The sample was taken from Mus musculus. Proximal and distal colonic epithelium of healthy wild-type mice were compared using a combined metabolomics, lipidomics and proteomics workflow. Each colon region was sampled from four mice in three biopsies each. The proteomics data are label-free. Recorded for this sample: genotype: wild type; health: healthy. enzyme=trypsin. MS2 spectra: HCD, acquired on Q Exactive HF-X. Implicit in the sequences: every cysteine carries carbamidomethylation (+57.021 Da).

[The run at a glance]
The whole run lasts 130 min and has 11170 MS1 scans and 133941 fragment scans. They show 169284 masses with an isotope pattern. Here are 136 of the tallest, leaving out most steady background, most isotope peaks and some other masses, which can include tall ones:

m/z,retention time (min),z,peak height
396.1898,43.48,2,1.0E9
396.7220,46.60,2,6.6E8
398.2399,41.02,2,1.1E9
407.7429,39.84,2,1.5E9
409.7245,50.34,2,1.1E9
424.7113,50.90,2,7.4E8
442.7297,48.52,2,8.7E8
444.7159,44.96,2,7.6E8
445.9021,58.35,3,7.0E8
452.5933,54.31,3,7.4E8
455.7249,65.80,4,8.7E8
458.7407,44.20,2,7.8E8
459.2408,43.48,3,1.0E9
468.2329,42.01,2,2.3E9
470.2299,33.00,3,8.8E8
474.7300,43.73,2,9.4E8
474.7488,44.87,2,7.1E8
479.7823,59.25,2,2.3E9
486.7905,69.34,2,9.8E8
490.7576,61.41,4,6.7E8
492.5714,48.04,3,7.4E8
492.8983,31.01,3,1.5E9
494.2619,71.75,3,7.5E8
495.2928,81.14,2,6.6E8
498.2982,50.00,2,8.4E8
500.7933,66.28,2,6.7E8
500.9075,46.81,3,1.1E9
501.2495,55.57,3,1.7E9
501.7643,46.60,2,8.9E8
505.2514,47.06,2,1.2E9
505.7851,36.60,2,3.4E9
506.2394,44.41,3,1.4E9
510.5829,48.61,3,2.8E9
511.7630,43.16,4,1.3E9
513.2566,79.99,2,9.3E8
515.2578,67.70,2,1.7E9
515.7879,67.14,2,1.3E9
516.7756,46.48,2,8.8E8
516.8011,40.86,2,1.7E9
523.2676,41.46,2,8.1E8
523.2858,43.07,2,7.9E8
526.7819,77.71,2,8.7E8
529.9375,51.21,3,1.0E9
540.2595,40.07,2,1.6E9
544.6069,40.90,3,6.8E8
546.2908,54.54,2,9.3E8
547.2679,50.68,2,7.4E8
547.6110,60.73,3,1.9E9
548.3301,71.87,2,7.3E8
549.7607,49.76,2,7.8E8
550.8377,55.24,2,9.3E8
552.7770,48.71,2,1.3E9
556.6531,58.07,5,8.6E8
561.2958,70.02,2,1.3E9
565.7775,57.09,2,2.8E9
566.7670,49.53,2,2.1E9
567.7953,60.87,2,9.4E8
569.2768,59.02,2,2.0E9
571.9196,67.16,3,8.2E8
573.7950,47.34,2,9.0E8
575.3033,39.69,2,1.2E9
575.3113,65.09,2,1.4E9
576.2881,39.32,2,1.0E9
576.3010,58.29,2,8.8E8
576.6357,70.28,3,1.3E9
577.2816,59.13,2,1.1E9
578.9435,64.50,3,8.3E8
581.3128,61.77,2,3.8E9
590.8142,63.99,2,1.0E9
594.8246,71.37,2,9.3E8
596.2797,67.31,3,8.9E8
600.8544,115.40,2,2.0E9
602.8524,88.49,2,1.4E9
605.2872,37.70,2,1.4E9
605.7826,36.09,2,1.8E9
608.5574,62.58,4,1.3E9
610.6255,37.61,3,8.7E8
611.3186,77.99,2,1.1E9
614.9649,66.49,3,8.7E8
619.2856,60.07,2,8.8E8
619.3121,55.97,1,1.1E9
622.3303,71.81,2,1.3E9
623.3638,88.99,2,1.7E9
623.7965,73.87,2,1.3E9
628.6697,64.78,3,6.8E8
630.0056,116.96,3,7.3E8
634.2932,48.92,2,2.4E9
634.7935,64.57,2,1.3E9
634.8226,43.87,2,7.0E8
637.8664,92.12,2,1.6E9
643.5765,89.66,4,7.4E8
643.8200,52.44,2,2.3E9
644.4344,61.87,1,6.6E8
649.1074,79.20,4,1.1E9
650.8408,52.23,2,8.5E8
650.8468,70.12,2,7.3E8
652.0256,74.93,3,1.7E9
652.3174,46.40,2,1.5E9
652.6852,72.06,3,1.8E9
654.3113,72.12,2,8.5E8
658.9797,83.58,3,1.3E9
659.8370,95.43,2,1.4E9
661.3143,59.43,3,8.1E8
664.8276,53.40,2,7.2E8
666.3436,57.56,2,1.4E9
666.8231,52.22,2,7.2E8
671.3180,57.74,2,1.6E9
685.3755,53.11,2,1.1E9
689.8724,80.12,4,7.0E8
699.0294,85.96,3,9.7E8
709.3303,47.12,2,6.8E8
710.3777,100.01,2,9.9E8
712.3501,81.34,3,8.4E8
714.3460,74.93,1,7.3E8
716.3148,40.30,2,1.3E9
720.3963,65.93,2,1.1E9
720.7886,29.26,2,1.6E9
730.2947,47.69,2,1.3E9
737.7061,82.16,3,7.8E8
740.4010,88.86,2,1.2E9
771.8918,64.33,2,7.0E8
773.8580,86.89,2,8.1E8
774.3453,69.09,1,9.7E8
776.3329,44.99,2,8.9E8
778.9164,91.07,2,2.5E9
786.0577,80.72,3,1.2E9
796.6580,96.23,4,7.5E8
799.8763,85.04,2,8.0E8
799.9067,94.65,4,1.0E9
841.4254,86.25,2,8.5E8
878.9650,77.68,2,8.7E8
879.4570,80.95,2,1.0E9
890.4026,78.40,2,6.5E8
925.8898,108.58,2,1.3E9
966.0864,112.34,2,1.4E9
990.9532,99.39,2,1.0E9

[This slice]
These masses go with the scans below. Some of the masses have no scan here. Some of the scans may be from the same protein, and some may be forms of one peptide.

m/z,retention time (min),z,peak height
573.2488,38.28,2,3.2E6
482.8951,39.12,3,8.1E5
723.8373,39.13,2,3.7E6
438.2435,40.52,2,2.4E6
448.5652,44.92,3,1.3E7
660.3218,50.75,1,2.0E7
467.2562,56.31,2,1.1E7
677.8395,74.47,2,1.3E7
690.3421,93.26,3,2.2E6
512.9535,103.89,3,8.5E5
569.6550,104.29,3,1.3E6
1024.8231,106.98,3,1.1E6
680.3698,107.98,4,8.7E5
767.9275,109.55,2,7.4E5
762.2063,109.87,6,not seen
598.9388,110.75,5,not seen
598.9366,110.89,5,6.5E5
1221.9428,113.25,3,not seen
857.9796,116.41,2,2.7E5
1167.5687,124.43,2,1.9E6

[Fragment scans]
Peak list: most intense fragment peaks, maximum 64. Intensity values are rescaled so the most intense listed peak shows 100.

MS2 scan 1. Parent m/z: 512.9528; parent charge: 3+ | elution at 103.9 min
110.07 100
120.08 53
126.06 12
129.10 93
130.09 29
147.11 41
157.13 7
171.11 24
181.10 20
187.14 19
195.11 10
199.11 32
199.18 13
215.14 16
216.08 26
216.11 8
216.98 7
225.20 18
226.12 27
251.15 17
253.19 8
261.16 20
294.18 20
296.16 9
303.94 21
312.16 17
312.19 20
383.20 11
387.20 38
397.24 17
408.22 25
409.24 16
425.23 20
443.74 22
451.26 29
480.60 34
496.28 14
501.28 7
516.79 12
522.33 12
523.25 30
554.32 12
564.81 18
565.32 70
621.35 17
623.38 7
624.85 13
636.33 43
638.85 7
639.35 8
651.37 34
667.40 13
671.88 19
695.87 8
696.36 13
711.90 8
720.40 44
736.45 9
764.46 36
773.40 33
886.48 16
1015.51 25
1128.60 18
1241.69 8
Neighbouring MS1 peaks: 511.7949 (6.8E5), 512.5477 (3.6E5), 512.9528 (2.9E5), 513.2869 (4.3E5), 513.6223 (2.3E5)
Top hit: PPTLLELHLDFNK
Probability correct: 99%
Labelled peaks:
110.07 100 Imm-H
120.08 53 Imm-F
126.06 12 unassigned
129.10 93 y_1-H2O
130.09 29 y_1-NH3
147.11 41 y_1
157.13 7 unassigned
171.11 24 int. PT-CO
181.10 20 int. PT-H2O
187.14 19 int. TL-CO
195.11 10 b_2
199.11 32 int. PT
199.18 13 unassigned
215.14 16 int. TL
216.08 26 unassigned
216.11 8 unassigned
216.98 7 unassigned
225.20 18 unassigned
226.12 27 unassigned
251.15 17 int. LH
253.19 8 unassigned
261.16 20 y_2
294.18 20 int. PTL-H2O
296.16 9 b_3
303.94 21 unassigned
312.16 17 unassigned
312.19 20 int. PTL
383.20 11 unassigned
387.20 38 y_6++
397.24 17 unassigned
408.22 25 y_3
409.24 16 b_4
425.23 20 unassigned
443.74 22 y_7++
451.26 29 b_8++
480.60 34 y_12+++
496.28 14 unassigned
501.28 7 unassigned
516.79 12 unassigned
522.33 12 b_5
523.25 30 y_4
554.32 12 int. PTLLE
564.81 18 y_9++
565.32 70 b_10++
621.35 17 y_10++
623.38 7 unassigned
624.85 13 unassigned
636.33 43 y_5
638.85 7 b_11++
639.35 8 b_11++ 13C
651.37 34 b_6
667.40 13 int. PTLLEL
671.88 19 y_11++
695.87 8 b_12++
696.36 13 unassigned
711.90 8 unassigned
720.40 44 y_12++
736.45 9 unassigned
764.46 36 b_7
773.40 33 y_6
886.48 16 y_7
1015.51 25 y_8
1128.60 18 y_9
1241.69 8 y_10

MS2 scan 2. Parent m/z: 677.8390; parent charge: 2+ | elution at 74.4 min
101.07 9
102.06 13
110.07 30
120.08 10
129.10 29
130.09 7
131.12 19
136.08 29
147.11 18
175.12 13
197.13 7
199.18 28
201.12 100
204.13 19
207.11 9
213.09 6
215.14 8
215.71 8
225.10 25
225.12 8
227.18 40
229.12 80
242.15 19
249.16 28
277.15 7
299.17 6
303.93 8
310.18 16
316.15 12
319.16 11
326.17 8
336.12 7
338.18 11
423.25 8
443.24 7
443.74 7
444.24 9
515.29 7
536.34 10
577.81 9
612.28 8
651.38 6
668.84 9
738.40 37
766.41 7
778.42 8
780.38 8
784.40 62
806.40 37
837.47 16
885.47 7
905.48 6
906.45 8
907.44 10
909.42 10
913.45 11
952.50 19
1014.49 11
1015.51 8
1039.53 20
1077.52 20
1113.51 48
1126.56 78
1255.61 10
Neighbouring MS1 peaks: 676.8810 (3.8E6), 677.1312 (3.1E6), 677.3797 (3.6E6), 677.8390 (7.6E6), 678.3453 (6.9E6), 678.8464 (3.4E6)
Top hit: VESSDVSDLLYK
Probability correct: 99%
Labelled peaks:
101.07 9 unassigned
102.06 13 Imm-E
110.07 30 unassigned
120.08 10 unassigned
129.10 29 y_1-H2O
130.09 7 y_1-NH3
131.12 19 unassigned
136.08 29 Imm-Y
147.11 18 y_1
175.12 13 unassigned
197.13 7 unassigned
199.18 28 int. LL-CO
201.12 100 a_2
204.13 19 unassigned
207.11 9 unassigned
213.09 6 unassigned
215.14 8 unassigned
215.71 8 unassigned
225.10 25 unassigned
225.12 8 unassigned
227.18 40 int. LL
229.12 80 b_2
242.15 19 unassigned
249.16 28 int. LY-CO
277.15 7 int. LY
299.17 6 unassigned
303.93 8 unassigned
310.18 16 y_2
316.15 12 b_3
319.16 11 unassigned
326.17 8 unassigned
336.12 7 unassigned
338.18 11 unassigned
423.25 8 unassigned
443.24 7 unassigned
443.74 7 unassigned
444.24 9 unassigned
515.29 7 unassigned
536.34 10 y_4
577.81 9 unassigned
612.28 8 unassigned
651.38 6 unassigned
668.84 9 parent-H2O++
738.40 37 y_6
766.41 7 unassigned
778.42 8 unassigned
780.38 8 unassigned
784.40 62 unassigned
806.40 37 unassigned
837.47 16 y_7
885.47 7 unassigned
905.48 6 unassigned
906.45 8 unassigned
907.44 10 unassigned
909.42 10 unassigned
913.45 11 unassigned
952.50 19 y_8
1014.49 11 unassigned
1015.51 8 unassigned
1039.53 20 y_9
1077.52 20 unassigned
1113.51 48 unassigned
1126.56 78 y_10
1255.61 10 y_11

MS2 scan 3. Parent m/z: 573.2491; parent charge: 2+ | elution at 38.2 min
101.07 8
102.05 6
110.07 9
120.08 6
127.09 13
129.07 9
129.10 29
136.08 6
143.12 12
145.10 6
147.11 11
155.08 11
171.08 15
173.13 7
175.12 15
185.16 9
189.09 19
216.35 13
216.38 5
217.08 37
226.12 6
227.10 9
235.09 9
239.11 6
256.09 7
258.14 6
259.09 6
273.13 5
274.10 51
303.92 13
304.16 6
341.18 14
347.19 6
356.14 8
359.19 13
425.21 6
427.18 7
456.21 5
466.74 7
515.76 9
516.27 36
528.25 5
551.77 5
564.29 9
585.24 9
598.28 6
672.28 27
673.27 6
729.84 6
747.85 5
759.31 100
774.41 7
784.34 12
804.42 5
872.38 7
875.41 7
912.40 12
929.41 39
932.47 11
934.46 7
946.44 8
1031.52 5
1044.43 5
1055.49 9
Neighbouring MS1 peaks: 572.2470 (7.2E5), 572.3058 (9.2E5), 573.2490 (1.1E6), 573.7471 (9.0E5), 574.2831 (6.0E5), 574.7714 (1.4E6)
Top hit: TDGLSSCSYR
Probability correct: 99%
Labelled peaks:
101.07 8 unassigned
102.05 6 unassigned
110.07 9 unassigned
120.08 6 unassigned
127.09 13 unassigned
129.07 9 unassigned
129.10 29 unassigned
136.08 6 Imm-Y
143.12 12 unassigned
145.10 6 unassigned
147.11 11 unassigned
155.08 11 unassigned
171.08 15 unassigned
173.13 7 unassigned
175.12 15 y_1
185.16 9 unassigned
189.09 19 a_2
216.35 13 unassigned
216.38 5 unassigned
217.08 37 b_2
226.12 6 unassigned
227.10 9 unassigned
235.09 9 unassigned
239.11 6 unassigned
256.09 7 b_3-H2O
258.14 6 int. GLS
259.09 6 unassigned
273.13 5 unassigned
274.10 51 b_3
303.92 13 unassigned
304.16 6 unassigned
341.18 14 unassigned
347.19 6 unassigned
356.14 8 unassigned
359.19 13 unassigned
425.21 6 y_3
427.18 7 unassigned
456.21 5 b_5-H2O
466.74 7 unassigned
515.76 9 unassigned
516.27 36 unassigned
528.25 5 unassigned
551.77 5 unassigned
564.29 9 unassigned
585.24 9 y_4
598.28 6 unassigned
672.28 27 y_5
673.27 6 unassigned
729.84 6 unassigned
747.85 5 unassigned
759.31 100 y_6
774.41 7 unassigned
784.34 12 unassigned
804.42 5 unassigned
872.38 7 y_7
875.41 7 unassigned
912.40 12 y_8-NH3
929.41 39 y_8
932.47 11 unassigned
934.46 7 unassigned
946.44 8 unassigned
1031.52 5 unassigned
1044.43 5 y_9
1055.49 9 unassigned

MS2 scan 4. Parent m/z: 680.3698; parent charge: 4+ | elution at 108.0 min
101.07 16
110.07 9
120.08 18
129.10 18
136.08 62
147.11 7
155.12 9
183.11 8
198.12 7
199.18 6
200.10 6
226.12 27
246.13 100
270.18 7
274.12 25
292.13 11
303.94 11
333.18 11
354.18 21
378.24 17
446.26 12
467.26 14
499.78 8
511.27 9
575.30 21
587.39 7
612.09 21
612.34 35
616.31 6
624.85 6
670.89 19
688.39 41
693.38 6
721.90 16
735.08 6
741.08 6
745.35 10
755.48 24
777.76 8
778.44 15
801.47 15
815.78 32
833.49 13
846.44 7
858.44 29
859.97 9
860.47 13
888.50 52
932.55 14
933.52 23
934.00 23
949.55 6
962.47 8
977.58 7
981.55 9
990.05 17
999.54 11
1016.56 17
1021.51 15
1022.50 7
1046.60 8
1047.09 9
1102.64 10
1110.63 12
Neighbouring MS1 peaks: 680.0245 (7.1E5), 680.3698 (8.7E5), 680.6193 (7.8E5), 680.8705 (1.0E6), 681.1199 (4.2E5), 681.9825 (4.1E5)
Top hit: CLPQQIIFYIGHGELGHPAILVSR
Probability correct: 99%
Labelled peaks:
101.07 16 Imm-Q
110.07 9 Imm-H
120.08 18 Imm-F
129.10 18 unassigned
136.08 62 Imm-Y
147.11 7 unassigned
155.12 9 unassigned
183.11 8 unassigned
198.12 7 int. PQ-CO
199.18 6 unassigned
200.10 6 unassigned
226.12 27 int. PQ
246.13 100 a_2
270.18 7 unassigned
274.12 25 b_2
292.13 11 unassigned
303.94 11 unassigned
333.18 11 unassigned
354.18 21 int. PQQ
378.24 17 y_7++
446.26 12 unassigned
467.26 14 int. LPQQ
499.78 8 unassigned
511.27 9 unassigned
575.30 21 unassigned
587.39 7 y_5
612.09 21 y_22++++
612.34 35 y_22++++ 13C
616.31 6 unassigned
624.85 6 y_12++
670.89 19 unassigned
688.39 41 unassigned
693.38 6 y_13++
721.90 16 y_14++
735.08 6 unassigned
741.08 6 unassigned
745.35 10 unassigned
755.48 24 y_7
777.76 8 unassigned
778.44 15 y_15++
801.47 15 unassigned
815.78 32 y_22+++
833.49 13 unassigned
846.44 7 unassigned
858.44 29 unassigned
859.97 9 y_16++
860.47 13 y_16++ 13C
888.50 52 unassigned
932.55 14 y_9-NH3
933.52 23 y_17++
934.00 23 unassigned
949.55 6 y_9
962.47 8 unassigned
977.58 7 unassigned
981.55 9 y_18-NH3++
990.05 17 y_18++
999.54 11 unassigned
1016.56 17 unassigned
1021.51 15 unassigned
1022.50 7 b_18-NH3++
1046.60 8 y_19++
1047.09 9 unassigned
1102.64 10 unassigned
1110.63 12 y_20++
Apparently also in the isolation window: MKQVEELYQSLLELGEK (3+), giving 147.11 y_1, 333.18 y_3, 446.26 y_4, 575.30 y_5, 616.31 b_5, 688.39 y_6, 801.47 y_7, 858.44 b_7, 888.50 y_8, 1016.56 y_9

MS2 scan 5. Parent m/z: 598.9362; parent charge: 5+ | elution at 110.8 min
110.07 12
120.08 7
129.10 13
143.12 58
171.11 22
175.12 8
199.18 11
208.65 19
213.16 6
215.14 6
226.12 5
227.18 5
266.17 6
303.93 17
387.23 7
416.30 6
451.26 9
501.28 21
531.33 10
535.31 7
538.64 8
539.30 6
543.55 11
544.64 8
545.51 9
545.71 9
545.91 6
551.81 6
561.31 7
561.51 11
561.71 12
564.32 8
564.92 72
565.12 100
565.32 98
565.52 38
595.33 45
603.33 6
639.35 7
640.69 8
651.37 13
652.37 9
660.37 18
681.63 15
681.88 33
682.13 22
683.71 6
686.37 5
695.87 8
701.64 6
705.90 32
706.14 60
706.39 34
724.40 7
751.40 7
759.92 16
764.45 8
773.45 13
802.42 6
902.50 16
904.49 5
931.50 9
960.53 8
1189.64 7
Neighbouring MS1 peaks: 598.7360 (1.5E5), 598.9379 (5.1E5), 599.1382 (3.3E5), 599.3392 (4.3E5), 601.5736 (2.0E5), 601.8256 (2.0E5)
Top hit: GLPPTLLELHLDFNKISTVELEDLKR
Probability correct: 90%
Labelled peaks:
110.07 12 Imm-H
120.08 7 Imm-F
129.10 13 unassigned
143.12 58 a_2
171.11 22 b_2
175.12 8 y_1
199.18 11 unassigned
208.65 19 y_3++
213.16 6 unassigned
215.14 6 unassigned
226.12 5 unassigned
227.18 5 unassigned
266.17 6 y_4++
303.93 17 unassigned
387.23 7 y_6++
416.30 6 y_3
451.26 9 unassigned
501.28 21 unassigned
531.33 10 y_4
535.31 7 unassigned
538.64 8 unassigned
539.30 6 unassigned
543.55 11 unassigned
544.64 8 unassigned
545.51 9 y_23^5
545.71 9 y_23^5 13C
545.91 6 y_23^5 13C2
551.81 6 y_9++
561.31 7 unassigned
561.51 11 unassigned
561.71 12 unassigned
564.32 8 unassigned
564.92 72 y_24^5
565.12 100 y_24^5 13C
565.32 98 y_24^5 13C2
565.52 38 y_24^5 13C3
595.33 45 y_10++
603.33 6 unassigned
639.35 7 unassigned
640.69 8 y_16+++
651.37 13 int. PPTLLE
652.37 9 unassigned
660.37 18 y_5
681.63 15 unassigned
681.88 33 unassigned
682.13 22 unassigned
683.71 6 unassigned
686.37 5 y_17+++
695.87 8 unassigned
701.64 6 unassigned
705.90 32 unassigned
706.14 60 unassigned
706.39 34 unassigned
724.40 7 unassigned
751.40 7 unassigned
759.92 16 unassigned
764.45 8 unassigned
773.45 13 y_6
802.42 6 unassigned
902.50 16 y_7
904.49 5 unassigned
931.50 9 unassigned
960.53 8 y_16++
1189.64 7 y_10

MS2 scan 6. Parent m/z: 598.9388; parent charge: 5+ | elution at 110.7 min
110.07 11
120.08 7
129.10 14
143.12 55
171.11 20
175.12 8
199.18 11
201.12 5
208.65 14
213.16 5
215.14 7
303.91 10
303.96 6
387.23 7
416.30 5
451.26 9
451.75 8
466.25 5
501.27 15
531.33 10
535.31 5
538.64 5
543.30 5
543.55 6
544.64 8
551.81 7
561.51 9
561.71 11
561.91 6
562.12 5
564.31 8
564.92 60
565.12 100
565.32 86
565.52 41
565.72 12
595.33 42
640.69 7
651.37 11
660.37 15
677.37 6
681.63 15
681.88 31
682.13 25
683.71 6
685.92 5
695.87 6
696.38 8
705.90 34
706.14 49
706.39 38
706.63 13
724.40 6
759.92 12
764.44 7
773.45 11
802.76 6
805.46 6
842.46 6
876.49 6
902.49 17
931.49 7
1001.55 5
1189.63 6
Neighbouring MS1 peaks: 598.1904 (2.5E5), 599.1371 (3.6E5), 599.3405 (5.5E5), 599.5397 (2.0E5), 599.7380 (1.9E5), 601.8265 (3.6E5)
Same precursor as scan 5 and at about the same time. Shared peaks include that scan's y_6, y_6++, y_7, y_9++, y_10, y_10++, y_16+++ and y_24^5.
Top hit: GLPPTLLELHLDFNKISTVELEDLKR
Probability correct: 90%
Labelled peaks:
110.07 11 Imm-H
120.08 7 Imm-F
129.10 14 unassigned
143.12 55 a_2
171.11 20 b_2
175.12 8 y_1
199.18 11 unassigned
201.12 5 unassigned
208.65 14 y_3++
213.16 5 unassigned
215.14 7 unassigned
303.91 10 unassigned
303.96 6 unassigned
387.23 7 y_6++
416.30 5 y_3
451.26 9 unassigned
451.75 8 y_7++
466.25 5 unassigned
501.27 15 unassigned
531.33 10 y_4
535.31 5 unassigned
538.64 5 unassigned
543.30 5 y_9-NH3++
543.55 6 unassigned
544.64 8 unassigned
551.81 7 y_9++
561.51 9 unassigned
561.71 11 unassigned
561.91 6 unassigned
562.12 5 unassigned
564.31 8 unassigned
564.92 60 y_24^5
565.12 100 y_24^5 13C
565.32 86 y_24^5 13C2
565.52 41 y_24^5 13C3
565.72 12 unassigned
595.33 42 y_10++
640.69 7 y_16+++
651.37 11 unassigned
660.37 15 y_5
677.37 6 unassigned
681.63 15 unassigned
681.88 31 unassigned
682.13 25 unassigned
683.71 6 unassigned
685.92 5 unassigned
695.87 6 unassigned
696.38 8 unassigned
705.90 34 unassigned
706.14 49 unassigned
706.39 38 unassigned
706.63 13 unassigned
724.40 6 unassigned
759.92 12 unassigned
764.44 7 unassigned
773.45 11 y_6
802.76 6 unassigned
805.46 6 unassigned
842.46 6 y_21+++
876.49 6 unassigned
902.49 17 y_7
931.49 7 unassigned
1001.55 5 y_8
1189.63 6 y_10

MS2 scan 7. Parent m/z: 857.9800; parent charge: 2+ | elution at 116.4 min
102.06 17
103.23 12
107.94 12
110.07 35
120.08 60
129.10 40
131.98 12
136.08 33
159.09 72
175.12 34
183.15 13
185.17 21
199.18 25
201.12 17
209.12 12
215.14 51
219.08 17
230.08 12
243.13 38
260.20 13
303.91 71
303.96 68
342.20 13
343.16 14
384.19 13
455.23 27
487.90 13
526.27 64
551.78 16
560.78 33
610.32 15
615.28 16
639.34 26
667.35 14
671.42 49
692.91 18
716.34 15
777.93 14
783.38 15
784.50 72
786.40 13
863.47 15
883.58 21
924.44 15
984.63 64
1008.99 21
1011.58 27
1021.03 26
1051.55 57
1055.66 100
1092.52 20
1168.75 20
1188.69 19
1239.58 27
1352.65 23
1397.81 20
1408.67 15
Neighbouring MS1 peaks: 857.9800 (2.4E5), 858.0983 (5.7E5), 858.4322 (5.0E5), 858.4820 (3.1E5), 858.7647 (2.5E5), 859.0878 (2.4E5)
Top hit: MSVDNLATVIGVNLIR
Probability correct: 99%
Labelled peaks:
102.06 17 unassigned
103.23 12 unassigned
107.94 12 unassigned
110.07 35 unassigned
120.08 60 unassigned
129.10 40 unassigned
131.98 12 unassigned
136.08 33 unassigned
159.09 72 unassigned
175.12 34 y_1
183.15 13 unassigned
185.17 21 unassigned
199.18 25 unassigned
201.12 17 unassigned
209.12 12 unassigned
215.14 51 unassigned
219.08 17 b_2
230.08 12 unassigned
243.13 38 unassigned
260.20 13 unassigned
303.91 71 unassigned
303.96 68 unassigned
342.20 13 unassigned
343.16 14 int. DNL
384.19 13 unassigned
455.23 27 unassigned
487.90 13 unassigned
526.27 64 unassigned
551.78 16 unassigned
560.78 33 unassigned
610.32 15 unassigned
615.28 16 unassigned
639.34 26 unassigned
667.35 14 unassigned
671.42 49 y_6
692.91 18 unassigned
716.34 15 unassigned
777.93 14 unassigned
783.38 15 unassigned
784.50 72 y_7
786.40 13 unassigned
863.47 15 unassigned
883.58 21 y_8
924.44 15 unassigned
984.63 64 y_9
1008.99 21 unassigned
1011.58 27 unassigned
1021.03 26 unassigned
1051.55 57 unassigned
1055.66 100 y_10
1092.52 20 unassigned
1168.75 20 y_11
1188.69 19 unassigned
1239.58 27 unassigned
1352.65 23 unassigned
1397.81 20 y_13
1408.67 15 unassigned

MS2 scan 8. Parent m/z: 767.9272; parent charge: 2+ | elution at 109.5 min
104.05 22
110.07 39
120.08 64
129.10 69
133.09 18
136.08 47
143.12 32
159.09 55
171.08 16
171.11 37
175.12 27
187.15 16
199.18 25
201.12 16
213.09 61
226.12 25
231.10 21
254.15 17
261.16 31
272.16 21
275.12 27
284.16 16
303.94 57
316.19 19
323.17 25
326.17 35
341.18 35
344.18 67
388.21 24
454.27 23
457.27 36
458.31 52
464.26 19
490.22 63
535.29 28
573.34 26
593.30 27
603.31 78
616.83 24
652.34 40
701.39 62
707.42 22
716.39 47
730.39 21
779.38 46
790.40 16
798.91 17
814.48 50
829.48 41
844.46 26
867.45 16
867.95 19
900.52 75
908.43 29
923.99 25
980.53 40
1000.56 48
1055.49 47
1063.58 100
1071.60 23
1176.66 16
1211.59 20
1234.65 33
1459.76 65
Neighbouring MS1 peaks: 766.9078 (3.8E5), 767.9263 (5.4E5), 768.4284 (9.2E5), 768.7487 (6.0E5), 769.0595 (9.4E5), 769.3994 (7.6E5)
Top hit: GLTSLYALILNN[+0.9840]NK
Probability correct: 70%
Not ruled out: GLTSLYALILN[+0.9840]NNK (20%); GLTSLYALILNNN[+0.9840]K (5%)
Labelled peaks for the leading candidate:
104.05 22 unassigned
110.07 39 unassigned
120.08 64 unassigned
129.10 69 y_1-H2O
133.09 18 unassigned
136.08 47 Imm-Y
143.12 32 a_2
159.09 55 unassigned
171.08 16 unassigned
171.11 37 b_2
175.12 27 unassigned
187.15 16 unassigned
199.18 25 unassigned
201.12 16 unassigned
213.09 61 unassigned
226.12 25 unassigned
231.10 21 unassigned
254.15 17 b_3-H2O
261.16 31 y_2
272.16 21 b_3
275.12 27 unassigned
284.16 16 unassigned
303.94 57 unassigned
316.19 19 unassigned
323.17 25 unassigned
326.17 35 unassigned
341.18 35 b_4-H2O
344.18 67 unassigned
388.21 24 unassigned
454.27 23 b_5-H2O
457.27 36 unassigned
458.31 52 unassigned
464.26 19 unassigned
490.22 63 y_4
535.29 28 unassigned
573.34 26 unassigned
593.30 27 unassigned
603.31 78 y_5
616.83 24 unassigned
652.34 40 unassigned
701.39 62 unassigned
707.42 22 unassigned
716.39 47 y_6
730.39 21 unassigned
779.38 46 unassigned
790.40 16 unassigned
798.91 17 unassigned
814.48 50 unassigned
829.48 41 y_7
844.46 26 unassigned
867.45 16 unassigned
867.95 19 unassigned
900.52 75 y_8
908.43 29 unassigned
923.99 25 unassigned
980.53 40 unassigned
1000.56 48 unassigned
1055.49 47 unassigned
1063.58 100 y_9
1071.60 23 unassigned
1176.66 16 y_10
1211.59 20 unassigned
1234.65 33 unassigned
1459.76 65 unassigned

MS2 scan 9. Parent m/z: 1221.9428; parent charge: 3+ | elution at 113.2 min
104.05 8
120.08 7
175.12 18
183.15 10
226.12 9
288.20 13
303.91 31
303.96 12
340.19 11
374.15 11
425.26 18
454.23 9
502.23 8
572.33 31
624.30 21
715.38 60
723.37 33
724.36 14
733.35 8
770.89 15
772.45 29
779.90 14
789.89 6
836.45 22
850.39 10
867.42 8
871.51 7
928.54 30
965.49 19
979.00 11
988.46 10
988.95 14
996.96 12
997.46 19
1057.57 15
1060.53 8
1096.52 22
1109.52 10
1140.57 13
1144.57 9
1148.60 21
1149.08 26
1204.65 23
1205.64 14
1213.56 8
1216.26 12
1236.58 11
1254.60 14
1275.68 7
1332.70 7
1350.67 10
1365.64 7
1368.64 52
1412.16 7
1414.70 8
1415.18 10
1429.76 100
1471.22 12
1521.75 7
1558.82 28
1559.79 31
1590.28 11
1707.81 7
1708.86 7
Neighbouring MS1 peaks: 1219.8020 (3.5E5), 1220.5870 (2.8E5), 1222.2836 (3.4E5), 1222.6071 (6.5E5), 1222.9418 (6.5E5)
Top hit: GMNALHVLEMSANPLENNGIEPGAFEGVTVFHIR
Probability correct: 99%
Labelled peaks:
104.05 8 Imm-M
120.08 7 Imm-F
175.12 18 y_1
183.15 10 unassigned
226.12 9 int. PGA
288.20 13 y_2
303.91 31 unassigned
303.96 12 unassigned
340.19 11 int. PLE
374.15 11 b_4
425.26 18 y_3
454.23 9 int. NPLE
502.23 8 int. PGAFE
572.33 31 y_4
624.30 21 b_6
715.38 60 y_13++
723.37 33 b_7
724.36 14 b_14-H2O++
733.35 8 b_14++
770.89 15 y_14-H2O++
772.45 29 y_6
779.90 14 y_14++
789.89 6 b_15++
836.45 22 b_8
850.39 10 unassigned
867.42 8 unassigned
871.51 7 y_7
928.54 30 y_8
965.49 19 b_9
979.00 11 y_18++
988.46 10 b_19-NH3++
988.95 14 unassigned
996.96 12 b_19++
997.46 19 b_19++ 13C
1057.57 15 y_9
1060.53 8 unassigned
1096.52 22 b_10
1109.52 10 b_21-NH3++
1140.57 13 unassigned
1144.57 9 unassigned
1148.60 21 y_21++
1149.08 26 unassigned
1204.65 23 y_10
1205.64 14 unassigned
1213.56 8 unassigned
1216.26 12 parent-NH3+++
1236.58 11 b_12-H2O
1254.60 14 b_12
1275.68 7 y_11
1332.70 7 y_12
1350.67 10 unassigned
1365.64 7 unassigned
1368.64 52 b_13
1412.16 7 unassigned
1414.70 8 y_26++
1415.18 10 unassigned
1429.76 100 y_13
1471.22 12 y_27++
1521.75 7 unassigned
1558.82 28 y_14
1559.79 31 unassigned
1590.28 11 unassigned
1707.81 7 b_16
1708.86 7 unassigned

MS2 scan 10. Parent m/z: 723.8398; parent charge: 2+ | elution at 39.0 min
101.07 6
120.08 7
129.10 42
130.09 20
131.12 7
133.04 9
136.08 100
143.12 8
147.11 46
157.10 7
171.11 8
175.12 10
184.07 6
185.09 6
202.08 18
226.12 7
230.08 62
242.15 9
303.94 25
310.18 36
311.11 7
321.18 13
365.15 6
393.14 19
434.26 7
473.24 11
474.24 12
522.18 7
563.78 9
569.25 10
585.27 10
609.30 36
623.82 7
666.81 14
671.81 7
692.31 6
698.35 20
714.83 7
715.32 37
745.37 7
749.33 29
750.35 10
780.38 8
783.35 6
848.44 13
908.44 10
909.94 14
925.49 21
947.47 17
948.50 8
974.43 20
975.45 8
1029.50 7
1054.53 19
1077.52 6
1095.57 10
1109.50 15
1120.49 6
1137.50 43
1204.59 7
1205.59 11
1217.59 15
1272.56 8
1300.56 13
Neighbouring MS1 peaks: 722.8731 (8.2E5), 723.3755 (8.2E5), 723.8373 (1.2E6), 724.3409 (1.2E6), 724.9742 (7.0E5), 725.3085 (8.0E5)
Top hit: NDYEARPQYYK
Probability correct: 99%
Labelled peaks:
101.07 6 Imm-Q
120.08 7 unassigned
129.10 42 y_1-H2O
130.09 20 y_1-NH3
131.12 7 unassigned
133.04 9 unassigned
136.08 100 Imm-Y
143.12 8 unassigned
147.11 46 y_1
157.10 7 unassigned
171.11 8 unassigned
175.12 10 unassigned
184.07 6 unassigned
185.09 6 unassigned
202.08 18 a_2
226.12 7 int. PQ
230.08 62 b_2
242.15 9 unassigned
303.94 25 unassigned
310.18 36 y_2
311.11 7 unassigned
321.18 13 unassigned
365.15 6 a_3
393.14 19 b_3
434.26 7 unassigned
473.24 11 y_3
474.24 12 unassigned
522.18 7 b_4
563.78 9 unassigned
569.25 10 b_9++
585.27 10 unassigned
609.30 36 y_9++
623.82 7 unassigned
666.81 14 y_10++
671.81 7 unassigned
692.31 6 unassigned
698.35 20 y_5
714.83 7 parent-H2O++
715.32 37 parent-NH3++
745.37 7 unassigned
749.33 29 b_6
750.35 10 unassigned
780.38 8 unassigned
783.35 6 unassigned
848.44 13 unassigned
908.44 10 unassigned
909.94 14 unassigned
925.49 21 y_7
947.47 17 unassigned
948.50 8 unassigned
974.43 20 b_8
975.45 8 unassigned
1029.50 7 unassigned
1054.53 19 y_8
1077.52 6 unassigned
1095.57 10 unassigned
1109.50 15 a_9
1120.49 6 b_9-NH3
1137.50 43 b_9
1204.59 7 unassigned
1205.59 11 unassigned
1217.59 15 y_9
1272.56 8 a_10
1300.56 13 b_10

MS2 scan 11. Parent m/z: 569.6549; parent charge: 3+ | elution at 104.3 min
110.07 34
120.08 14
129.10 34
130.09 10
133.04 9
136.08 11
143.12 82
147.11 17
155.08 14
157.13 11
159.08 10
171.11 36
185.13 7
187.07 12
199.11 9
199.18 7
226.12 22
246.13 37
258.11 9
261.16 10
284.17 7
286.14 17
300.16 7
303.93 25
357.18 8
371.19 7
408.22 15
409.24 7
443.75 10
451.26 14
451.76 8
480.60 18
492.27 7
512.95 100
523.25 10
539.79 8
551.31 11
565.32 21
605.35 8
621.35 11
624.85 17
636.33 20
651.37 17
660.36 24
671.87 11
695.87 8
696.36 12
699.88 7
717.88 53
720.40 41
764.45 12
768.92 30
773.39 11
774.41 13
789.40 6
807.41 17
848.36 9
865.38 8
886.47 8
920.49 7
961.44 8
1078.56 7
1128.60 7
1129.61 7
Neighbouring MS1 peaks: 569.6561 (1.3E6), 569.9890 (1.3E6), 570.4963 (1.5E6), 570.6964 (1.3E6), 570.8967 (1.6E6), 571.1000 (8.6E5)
Compared with scan 1, this peptide measures about 170.11 Da heavier. Shared peaks include that scan's y_6, y_7, y_7++, y_9, y_10++, y_11++, y_12++ and y_12+++.
Top hit: GLPPTLLELHLDFNK
Probability correct: 99%
Labelled peaks:
110.07 34 Imm-H
120.08 14 Imm-F
129.10 34 y_1-H2O
130.09 10 y_1-NH3
133.04 9 unassigned
136.08 11 unassigned
143.12 82 a_2
147.11 17 y_1
155.08 14 unassigned
157.13 11 unassigned
159.08 10 unassigned
171.11 36 b_2
185.13 7 unassigned
187.07 12 unassigned
199.11 9 unassigned
199.18 7 unassigned
226.12 22 unassigned
246.13 37 unassigned
258.11 9 unassigned
261.16 10 y_2
284.17 7 unassigned
286.14 17 unassigned
300.16 7 unassigned
303.93 25 unassigned
357.18 8 unassigned
371.19 7 unassigned
408.22 15 y_3
409.24 7 unassigned
443.75 10 y_7++
451.26 14 unassigned
451.76 8 unassigned
480.60 18 y_12+++
492.27 7 unassigned
512.95 100 y_13+++
523.25 10 y_4
539.79 8 unassigned
551.31 11 unassigned
565.32 21 unassigned
605.35 8 unassigned
621.35 11 y_10++
624.85 17 unassigned
636.33 20 y_5
651.37 17 int. PPTLLE
660.36 24 unassigned
671.87 11 y_11++
695.87 8 unassigned
696.36 12 unassigned
699.88 7 unassigned
717.88 53 unassigned
720.40 41 y_12++
764.45 12 unassigned
768.92 30 y_13++
773.39 11 y_6
774.41 13 unassigned
789.40 6 unassigned
807.41 17 unassigned
848.36 9 unassigned
865.38 8 unassigned
886.47 8 y_7
920.49 7 unassigned
961.44 8 unassigned
1078.56 7 unassigned
1128.60 7 y_9
1129.61 7 y_9 13C

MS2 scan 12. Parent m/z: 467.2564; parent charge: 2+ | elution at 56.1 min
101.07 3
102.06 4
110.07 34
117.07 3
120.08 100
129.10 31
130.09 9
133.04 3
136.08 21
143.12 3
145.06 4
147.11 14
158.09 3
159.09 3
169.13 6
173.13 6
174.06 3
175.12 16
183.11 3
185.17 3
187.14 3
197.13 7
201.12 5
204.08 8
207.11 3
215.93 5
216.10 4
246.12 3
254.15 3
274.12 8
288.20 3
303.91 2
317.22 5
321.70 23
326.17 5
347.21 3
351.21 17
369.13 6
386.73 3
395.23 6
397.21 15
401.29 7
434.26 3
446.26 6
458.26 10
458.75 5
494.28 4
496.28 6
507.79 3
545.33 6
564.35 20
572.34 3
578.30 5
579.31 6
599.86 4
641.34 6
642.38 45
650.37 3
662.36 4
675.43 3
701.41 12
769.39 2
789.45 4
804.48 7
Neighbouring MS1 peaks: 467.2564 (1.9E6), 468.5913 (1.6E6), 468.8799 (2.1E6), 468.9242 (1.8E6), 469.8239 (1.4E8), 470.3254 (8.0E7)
Top hit: GSFPVEAVK
Probability correct: 99%
Labelled peaks:
101.07 3 unassigned
102.06 4 Imm-E
110.07 34 unassigned
117.07 3 a_2
120.08 100 Imm-F
129.10 31 y_1-H2O
130.09 9 y_1-NH3
133.04 3 unassigned
136.08 21 unassigned
143.12 3 unassigned
145.06 4 b_2
147.11 14 y_1
158.09 3 unassigned
159.09 3 unassigned
169.13 6 int. PV-CO
173.13 6 unassigned
174.06 3 unassigned
175.12 16 unassigned
183.11 3 unassigned
185.17 3 unassigned
187.14 3 unassigned
197.13 7 int. PV
201.12 5 unassigned
204.08 8 unassigned
207.11 3 unassigned
215.93 5 unassigned
216.10 4 unassigned
246.12 3 unassigned
254.15 3 unassigned
274.12 8 b_3-H2O
288.20 3 unassigned
303.91 2 unassigned
317.22 5 y_3
321.70 23 y_6++
326.17 5 int. PVE
347.21 3 unassigned
351.21 17 unassigned
369.13 6 unassigned
386.73 3 unassigned
395.23 6 y_7++
397.21 15 int. PVEA
401.29 7 unassigned
434.26 3 unassigned
446.26 6 y_4
458.26 10 unassigned
458.75 5 parent-NH3++
494.28 4 unassigned
496.28 6 int. PVEAV
507.79 3 unassigned
545.33 6 y_5
564.35 20 unassigned
572.34 3 unassigned
578.30 5 unassigned
579.31 6 unassigned
599.86 4 unassigned
641.34 6 unassigned
642.38 45 y_6
650.37 3 unassigned
662.36 4 unassigned
675.43 3 unassigned
701.41 12 unassigned
769.39 2 b_8-H2O
789.45 4 y_7
804.48 7 unassigned

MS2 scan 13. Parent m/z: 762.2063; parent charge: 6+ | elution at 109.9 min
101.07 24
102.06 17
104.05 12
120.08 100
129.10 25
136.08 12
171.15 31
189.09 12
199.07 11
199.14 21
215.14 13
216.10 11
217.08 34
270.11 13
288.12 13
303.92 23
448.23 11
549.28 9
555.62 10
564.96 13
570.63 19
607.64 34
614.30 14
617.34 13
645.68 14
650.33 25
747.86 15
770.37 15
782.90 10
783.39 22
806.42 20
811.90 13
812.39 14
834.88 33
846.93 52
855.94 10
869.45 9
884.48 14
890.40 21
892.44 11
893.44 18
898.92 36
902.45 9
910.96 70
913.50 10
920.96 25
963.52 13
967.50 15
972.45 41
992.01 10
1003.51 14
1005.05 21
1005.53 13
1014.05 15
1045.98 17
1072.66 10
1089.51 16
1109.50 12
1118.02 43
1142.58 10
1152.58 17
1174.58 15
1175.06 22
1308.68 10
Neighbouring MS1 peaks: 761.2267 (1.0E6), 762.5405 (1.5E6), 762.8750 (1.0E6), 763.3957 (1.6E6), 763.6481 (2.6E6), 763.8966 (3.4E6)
Top hit: VVFEKPFGHDHLSAQQLASELGSFFQEEEMYRVDHYLGK
Probability correct: 90%
Labelled peaks:
101.07 24 Imm-Q
102.06 17 Imm-E
104.05 12 Imm-M
120.08 100 Imm-F
129.10 25 y_1-H2O
136.08 12 Imm-Y
171.15 31 a_2
189.09 12 int. SE-CO
199.07 11 int. SE-H2O
199.14 21 b_2
215.14 13 unassigned
216.10 11 unassigned
217.08 34 int. SE
270.11 13 int. ASE-H2O
288.12 13 int. ASE
303.92 23 unassigned
448.23 11 unassigned
549.28 9 unassigned
555.62 10 unassigned
564.96 13 b_15+++
570.63 19 unassigned
607.64 34 b_16+++
614.30 14 unassigned
617.34 13 y_5
645.68 14 unassigned
650.33 25 unassigned
747.86 15 unassigned
770.37 15 y_12++
782.90 10 b_14++
783.39 22 unassigned
806.42 20 unassigned
811.90 13 unassigned
812.39 14 unassigned
834.88 33 y_13++
846.93 52 b_15++
855.94 10 unassigned
869.45 9 unassigned
884.48 14 unassigned
890.40 21 y_14-NH3++
892.44 11 unassigned
893.44 18 unassigned
898.92 36 y_14++
902.45 9 b_16-NH3++
910.96 70 b_16++
913.50 10 unassigned
920.96 25 unassigned
963.52 13 unassigned
967.50 15 b_17++
972.45 41 y_15++
992.01 10 unassigned
1003.51 14 unassigned
1005.05 21 unassigned
1005.53 13 unassigned
1014.05 15 unassigned
1045.98 17 y_16++
1072.66 10 unassigned
1089.51 16 y_17++
1109.50 12 y_18-NH3++
1118.02 43 y_18++
1142.58 10 unassigned
1152.58 17 unassigned
1174.58 15 unassigned
1175.06 22 unassigned
1308.68 10 unassigned

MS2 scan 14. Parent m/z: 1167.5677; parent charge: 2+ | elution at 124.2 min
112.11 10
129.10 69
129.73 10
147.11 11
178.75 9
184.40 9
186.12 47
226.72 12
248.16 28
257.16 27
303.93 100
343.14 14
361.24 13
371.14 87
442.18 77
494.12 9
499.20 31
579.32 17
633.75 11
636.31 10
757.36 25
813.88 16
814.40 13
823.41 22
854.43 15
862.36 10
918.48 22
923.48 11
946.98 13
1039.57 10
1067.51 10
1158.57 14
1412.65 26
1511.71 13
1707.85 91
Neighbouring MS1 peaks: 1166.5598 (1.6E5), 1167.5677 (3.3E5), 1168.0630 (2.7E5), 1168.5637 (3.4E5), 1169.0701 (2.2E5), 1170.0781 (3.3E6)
Top hit: CN[-17.0265]LAGKPVVCATQMLESMITK
Probability correct: 75%
Not ruled out: other (25%)
Labelled peaks:
112.11 10 unassigned
129.10 69 y_1-H2O
129.73 10 unassigned
147.11 11 y_1
178.75 9 unassigned
184.40 9 unassigned
186.12 47 int. GK
226.72 12 unassigned
248.16 28 y_2
257.16 27 int. AGK
303.93 100 unassigned
343.14 14 a_3
361.24 13 y_3
371.14 87 b_3
442.18 77 b_4
494.12 9 unassigned
499.20 31 b_5
579.32 17 y_5
633.75 11 unassigned
636.31 10 unassigned
757.36 25 b_14++
813.88 16 b_15++
814.40 13 unassigned
823.41 22 b_8
854.43 15 y_15++
862.36 10 unassigned
918.48 22 y_16++
923.48 11 unassigned
946.98 13 y_17++
1039.57 10 unassigned
1067.51 10 unassigned
1158.57 14 parent-H2O++
1412.65 26 y_12
1511.71 13 y_13
1707.85 91 y_15

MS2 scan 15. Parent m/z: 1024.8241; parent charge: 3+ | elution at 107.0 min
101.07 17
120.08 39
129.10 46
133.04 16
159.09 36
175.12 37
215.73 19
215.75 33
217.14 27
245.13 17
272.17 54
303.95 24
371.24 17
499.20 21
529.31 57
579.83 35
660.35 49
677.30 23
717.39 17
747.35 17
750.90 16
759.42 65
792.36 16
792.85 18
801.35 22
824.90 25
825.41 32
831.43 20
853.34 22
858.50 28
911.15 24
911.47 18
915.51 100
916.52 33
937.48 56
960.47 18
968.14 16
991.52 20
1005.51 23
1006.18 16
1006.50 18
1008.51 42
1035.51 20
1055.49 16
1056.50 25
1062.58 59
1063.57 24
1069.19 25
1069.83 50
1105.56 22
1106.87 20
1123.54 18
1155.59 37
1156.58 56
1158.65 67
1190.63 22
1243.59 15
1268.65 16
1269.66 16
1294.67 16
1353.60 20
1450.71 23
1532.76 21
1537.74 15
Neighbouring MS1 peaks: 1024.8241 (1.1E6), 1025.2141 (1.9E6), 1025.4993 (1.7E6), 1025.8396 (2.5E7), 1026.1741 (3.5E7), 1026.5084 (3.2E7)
Top hit: MLSELKEEYDDLAESEQFGVVMGTVPR
Probability correct: 99%
Labelled peaks:
101.07 17 Imm-Q
120.08 39 Imm-F
129.10 46 unassigned
133.04 16 unassigned
159.09 36 unassigned
175.12 37 y_1
215.73 19 unassigned
215.75 33 unassigned
217.14 27 a_2
245.13 17 b_2
272.17 54 y_2
303.95 24 unassigned
371.24 17 y_3
499.20 21 unassigned
529.31 57 y_5
579.83 35 unassigned
660.35 49 y_6
677.30 23 b_11++
717.39 17 unassigned
747.35 17 unassigned
750.90 16 unassigned
759.42 65 y_7
792.36 16 unassigned
792.85 18 unassigned
801.35 22 unassigned
824.90 25 unassigned
825.41 32 unassigned
831.43 20 b_7
853.34 22 unassigned
858.50 28 unassigned
911.15 24 unassigned
911.47 18 unassigned
915.51 100 y_9
916.52 33 unassigned
937.48 56 unassigned
960.47 18 b_8
968.14 16 unassigned
991.52 20 unassigned
1005.51 23 unassigned
1006.18 16 unassigned
1006.50 18 unassigned
1008.51 42 unassigned
1035.51 20 unassigned
1055.49 16 unassigned
1056.50 25 unassigned
1062.58 59 y_10
1063.57 24 unassigned
1069.19 25 unassigned
1069.83 50 unassigned
1105.56 22 unassigned
1106.87 20 unassigned
1123.54 18 b_9
1155.59 37 unassigned
1156.58 56 unassigned
1158.65 67 unassigned
1190.63 22 y_11
1243.59 15 unassigned
1268.65 16 unassigned
1269.66 16 unassigned
1294.67 16 unassigned
1353.60 20 b_11
1450.71 23 unassigned
1532.76 21 unassigned
1537.74 15 unassigned

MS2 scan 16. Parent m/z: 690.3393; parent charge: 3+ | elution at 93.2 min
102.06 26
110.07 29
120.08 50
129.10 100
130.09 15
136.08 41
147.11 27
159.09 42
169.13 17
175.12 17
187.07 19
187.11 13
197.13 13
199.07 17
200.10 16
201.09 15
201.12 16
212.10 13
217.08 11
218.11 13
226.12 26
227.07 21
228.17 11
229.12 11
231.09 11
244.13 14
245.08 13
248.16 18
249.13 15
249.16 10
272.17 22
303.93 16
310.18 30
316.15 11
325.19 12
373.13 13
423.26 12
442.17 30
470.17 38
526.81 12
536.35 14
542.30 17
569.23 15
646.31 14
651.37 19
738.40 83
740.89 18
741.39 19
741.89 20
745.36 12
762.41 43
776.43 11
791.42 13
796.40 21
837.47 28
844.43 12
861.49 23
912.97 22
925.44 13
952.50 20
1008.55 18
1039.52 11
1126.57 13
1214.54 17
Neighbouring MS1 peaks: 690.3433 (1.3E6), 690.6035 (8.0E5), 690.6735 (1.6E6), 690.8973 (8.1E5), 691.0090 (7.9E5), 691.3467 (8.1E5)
Compared with scan 2, the neutral mass is about 714.33 Da heavier. Recurring here: scan 2's y_1, y_2, y_4, y_6, y_7, y_8 and y_10.
Top hit: EDGWVKVESSDVSDLLYK
Probability correct: 99%
Labelled peaks:
102.06 26 a_1
110.07 29 unassigned
120.08 50 unassigned
129.10 100 y_1-H2O
130.09 15 y_1-NH3
136.08 41 Imm-Y
147.11 27 y_1
159.09 42 Imm-W
169.13 17 unassigned
175.12 17 unassigned
187.07 19 unassigned
187.11 13 int. VS
197.13 13 unassigned
199.07 17 unassigned
200.10 16 unassigned
201.09 15 unassigned
201.12 16 int. VE-CO
212.10 13 unassigned
217.08 11 a_2
218.11 13 unassigned
226.12 26 unassigned
227.07 21 b_2-H2O
228.17 11 int. VK
229.12 11 int. VE
231.09 11 unassigned
244.13 14 unassigned
245.08 13 b_2
248.16 18 unassigned
249.13 15 unassigned
249.16 10 unassigned
272.17 22 unassigned
303.93 16 unassigned
310.18 30 y_2
316.15 11 int. VES
325.19 12 unassigned
373.13 13 unassigned
423.26 12 y_3
442.17 30 unassigned
470.17 38 b_4-H2O
526.81 12 unassigned
536.35 14 y_4
542.30 17 unassigned
569.23 15 b_5-H2O
646.31 14 unassigned
651.37 19 y_5
738.40 83 y_6
740.89 18 unassigned
741.39 19 unassigned
741.89 20 y_13++
745.36 12 unassigned
762.41 43 unassigned
776.43 11 unassigned
791.42 13 y_14++
796.40 21 b_7-H2O
837.47 28 y_7
844.43 12 unassigned
861.49 23 unassigned
912.97 22 y_16++
925.44 13 b_8-H2O
952.50 20 y_8
1008.55 18 unassigned
1039.52 11 unassigned
1126.57 13 y_10
1214.54 17 b_11-H2O

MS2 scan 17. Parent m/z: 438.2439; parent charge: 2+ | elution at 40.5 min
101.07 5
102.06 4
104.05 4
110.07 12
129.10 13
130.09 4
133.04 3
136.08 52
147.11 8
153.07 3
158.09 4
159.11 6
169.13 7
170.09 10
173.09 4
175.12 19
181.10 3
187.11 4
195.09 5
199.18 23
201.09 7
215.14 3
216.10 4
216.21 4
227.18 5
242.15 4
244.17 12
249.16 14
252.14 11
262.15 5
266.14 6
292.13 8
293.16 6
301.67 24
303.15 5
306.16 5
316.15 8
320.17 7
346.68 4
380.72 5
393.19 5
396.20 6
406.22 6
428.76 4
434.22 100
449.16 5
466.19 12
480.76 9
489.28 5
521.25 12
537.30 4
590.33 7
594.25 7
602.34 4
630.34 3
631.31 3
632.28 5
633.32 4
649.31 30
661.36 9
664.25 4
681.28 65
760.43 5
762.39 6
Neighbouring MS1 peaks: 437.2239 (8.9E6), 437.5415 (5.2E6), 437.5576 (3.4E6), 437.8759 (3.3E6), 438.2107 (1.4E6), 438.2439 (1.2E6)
Top hit: LLQQMSR
Probability correct: 99%
Labelled peaks:
101.07 5 Imm-Q
102.06 4 unassigned
104.05 4 Imm-M
110.07 12 unassigned
129.10 13 unassigned
130.09 4 unassigned
133.04 3 unassigned
136.08 52 unassigned
147.11 8 unassigned
153.07 3 unassigned
158.09 4 y_1-NH3
159.11 6 unassigned
169.13 7 unassigned
170.09 10 unassigned
173.09 4 unassigned
175.12 19 y_1
181.10 3 unassigned
187.11 4 unassigned
195.09 5 unassigned
199.18 23 a_2
201.09 7 unassigned
215.14 3 unassigned
216.10 4 unassigned
216.21 4 unassigned
227.18 5 b_2
242.15 4 unassigned
244.17 12 unassigned
249.16 14 unassigned
252.14 11 unassigned
262.15 5 y_2
266.14 6 unassigned
292.13 8 unassigned
293.16 6 unassigned
301.67 24 unassigned
303.15 5 unassigned
306.16 5 unassigned
316.15 8 y_5-H2O++
320.17 7 unassigned
346.68 4 unassigned
380.72 5 unassigned
393.19 5 y_3
396.20 6 unassigned
406.22 6 unassigned
428.76 4 unassigned
434.22 100 unassigned
449.16 5 unassigned
466.19 12 unassigned
480.76 9 unassigned
489.28 5 unassigned
521.25 12 y_4
537.30 4 unassigned
590.33 7 unassigned
594.25 7 unassigned
602.34 4 unassigned
630.34 3 unassigned
631.31 3 unassigned
632.28 5 y_5-NH3
633.32 4 unassigned
649.31 30 y_5
661.36 9 unassigned
664.25 4 unassigned
681.28 65 unassigned
760.43 5 unassigned
762.39 6 y_6
Apparently also in the isolation window: YRNPVSQCMR (3+), giving 306.16 y_2, 320.17 b_2, 434.22 b_3, 466.19 y_3, 594.25 y_4, 630.34 b_5, 681.28 y_5

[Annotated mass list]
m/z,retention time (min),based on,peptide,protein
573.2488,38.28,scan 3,TDGLSSCSYR,B4galt4
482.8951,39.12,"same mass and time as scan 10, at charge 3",NDYEARPQYYK,Diaph1
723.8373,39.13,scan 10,NDYEARPQYYK,Diaph1
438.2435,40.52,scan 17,LLQQMSR,B4galt4
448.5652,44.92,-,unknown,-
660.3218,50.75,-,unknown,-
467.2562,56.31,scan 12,GSFPVEAVK,Pklr
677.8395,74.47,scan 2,VESSDVSDLLYK,Psmb8
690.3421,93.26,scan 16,EDGWVKVESSDVSDLLYK,Psmb8
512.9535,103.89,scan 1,PPTLLELHLDFNK,Aspn
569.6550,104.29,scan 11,GLPPTLLELHLDFNK,Aspn
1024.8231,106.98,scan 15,MLSELKEEYDDLAESEQFGVVMGTVPR,Diaph1
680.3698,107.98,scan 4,CLPQQIIFYIGHGELGHPAILVSR,H6pd
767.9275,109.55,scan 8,GLTSLYALILNN[+0.9840]NK (site uncertain),Aspn
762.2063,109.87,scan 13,VVFEKPFGHDHLSAQQLASELGSFFQEEEMYRVDHYLGK,H6pd
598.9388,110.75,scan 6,GLPPTLLELHLDFNKISTVELEDLKR,Aspn
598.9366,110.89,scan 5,GLPPTLLELHLDFNKISTVELEDLKR,Aspn
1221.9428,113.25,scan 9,GMNALHVLEMSANPLENNGIEPGAFEGVTVFHIR,Aspn
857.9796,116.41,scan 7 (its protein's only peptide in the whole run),MSVDNLATVIGVNLIR,Arhgap25 (rests on one peptide)
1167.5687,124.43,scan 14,CN[-17.0265]LAGKPVVCATQMLESMITK (uncertain),"Pklr, if the peptide is right"

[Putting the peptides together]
- Scans 1, 5, 6, 8, 9 and 11: 5 peptides of Asporin (Aspn, Q99MQ4). These scans cover residues 117-130, 186-219 and 231-256 of its 373 residues.
- Scans 2 and 16: 2 peptides of Proteasome subunit beta type-8 (Psmb8, P28063). These scans cover residues 253-270 of its 276 residues.
- Scans 3 and 17: 2 peptides of Beta-1,4-galactosyltransferase 4 (B4galt4, Q9JJ04). These scans cover residues 304-310 and 314-323 of its 344 residues.
- Scans 4 and 13: 2 peptides of GDH/6PGL endoplasmic bifunctional protein (H6pd, Q8CFX1). These scans cover residues 167-205 and 390-413 of its 789 residues.
- Scans 10 and 15: 2 peptides of Protein diaphanous homolog 1 (Diaph1, O08808). These scans cover residues 413-423 and 889-915 of its 1255 residues.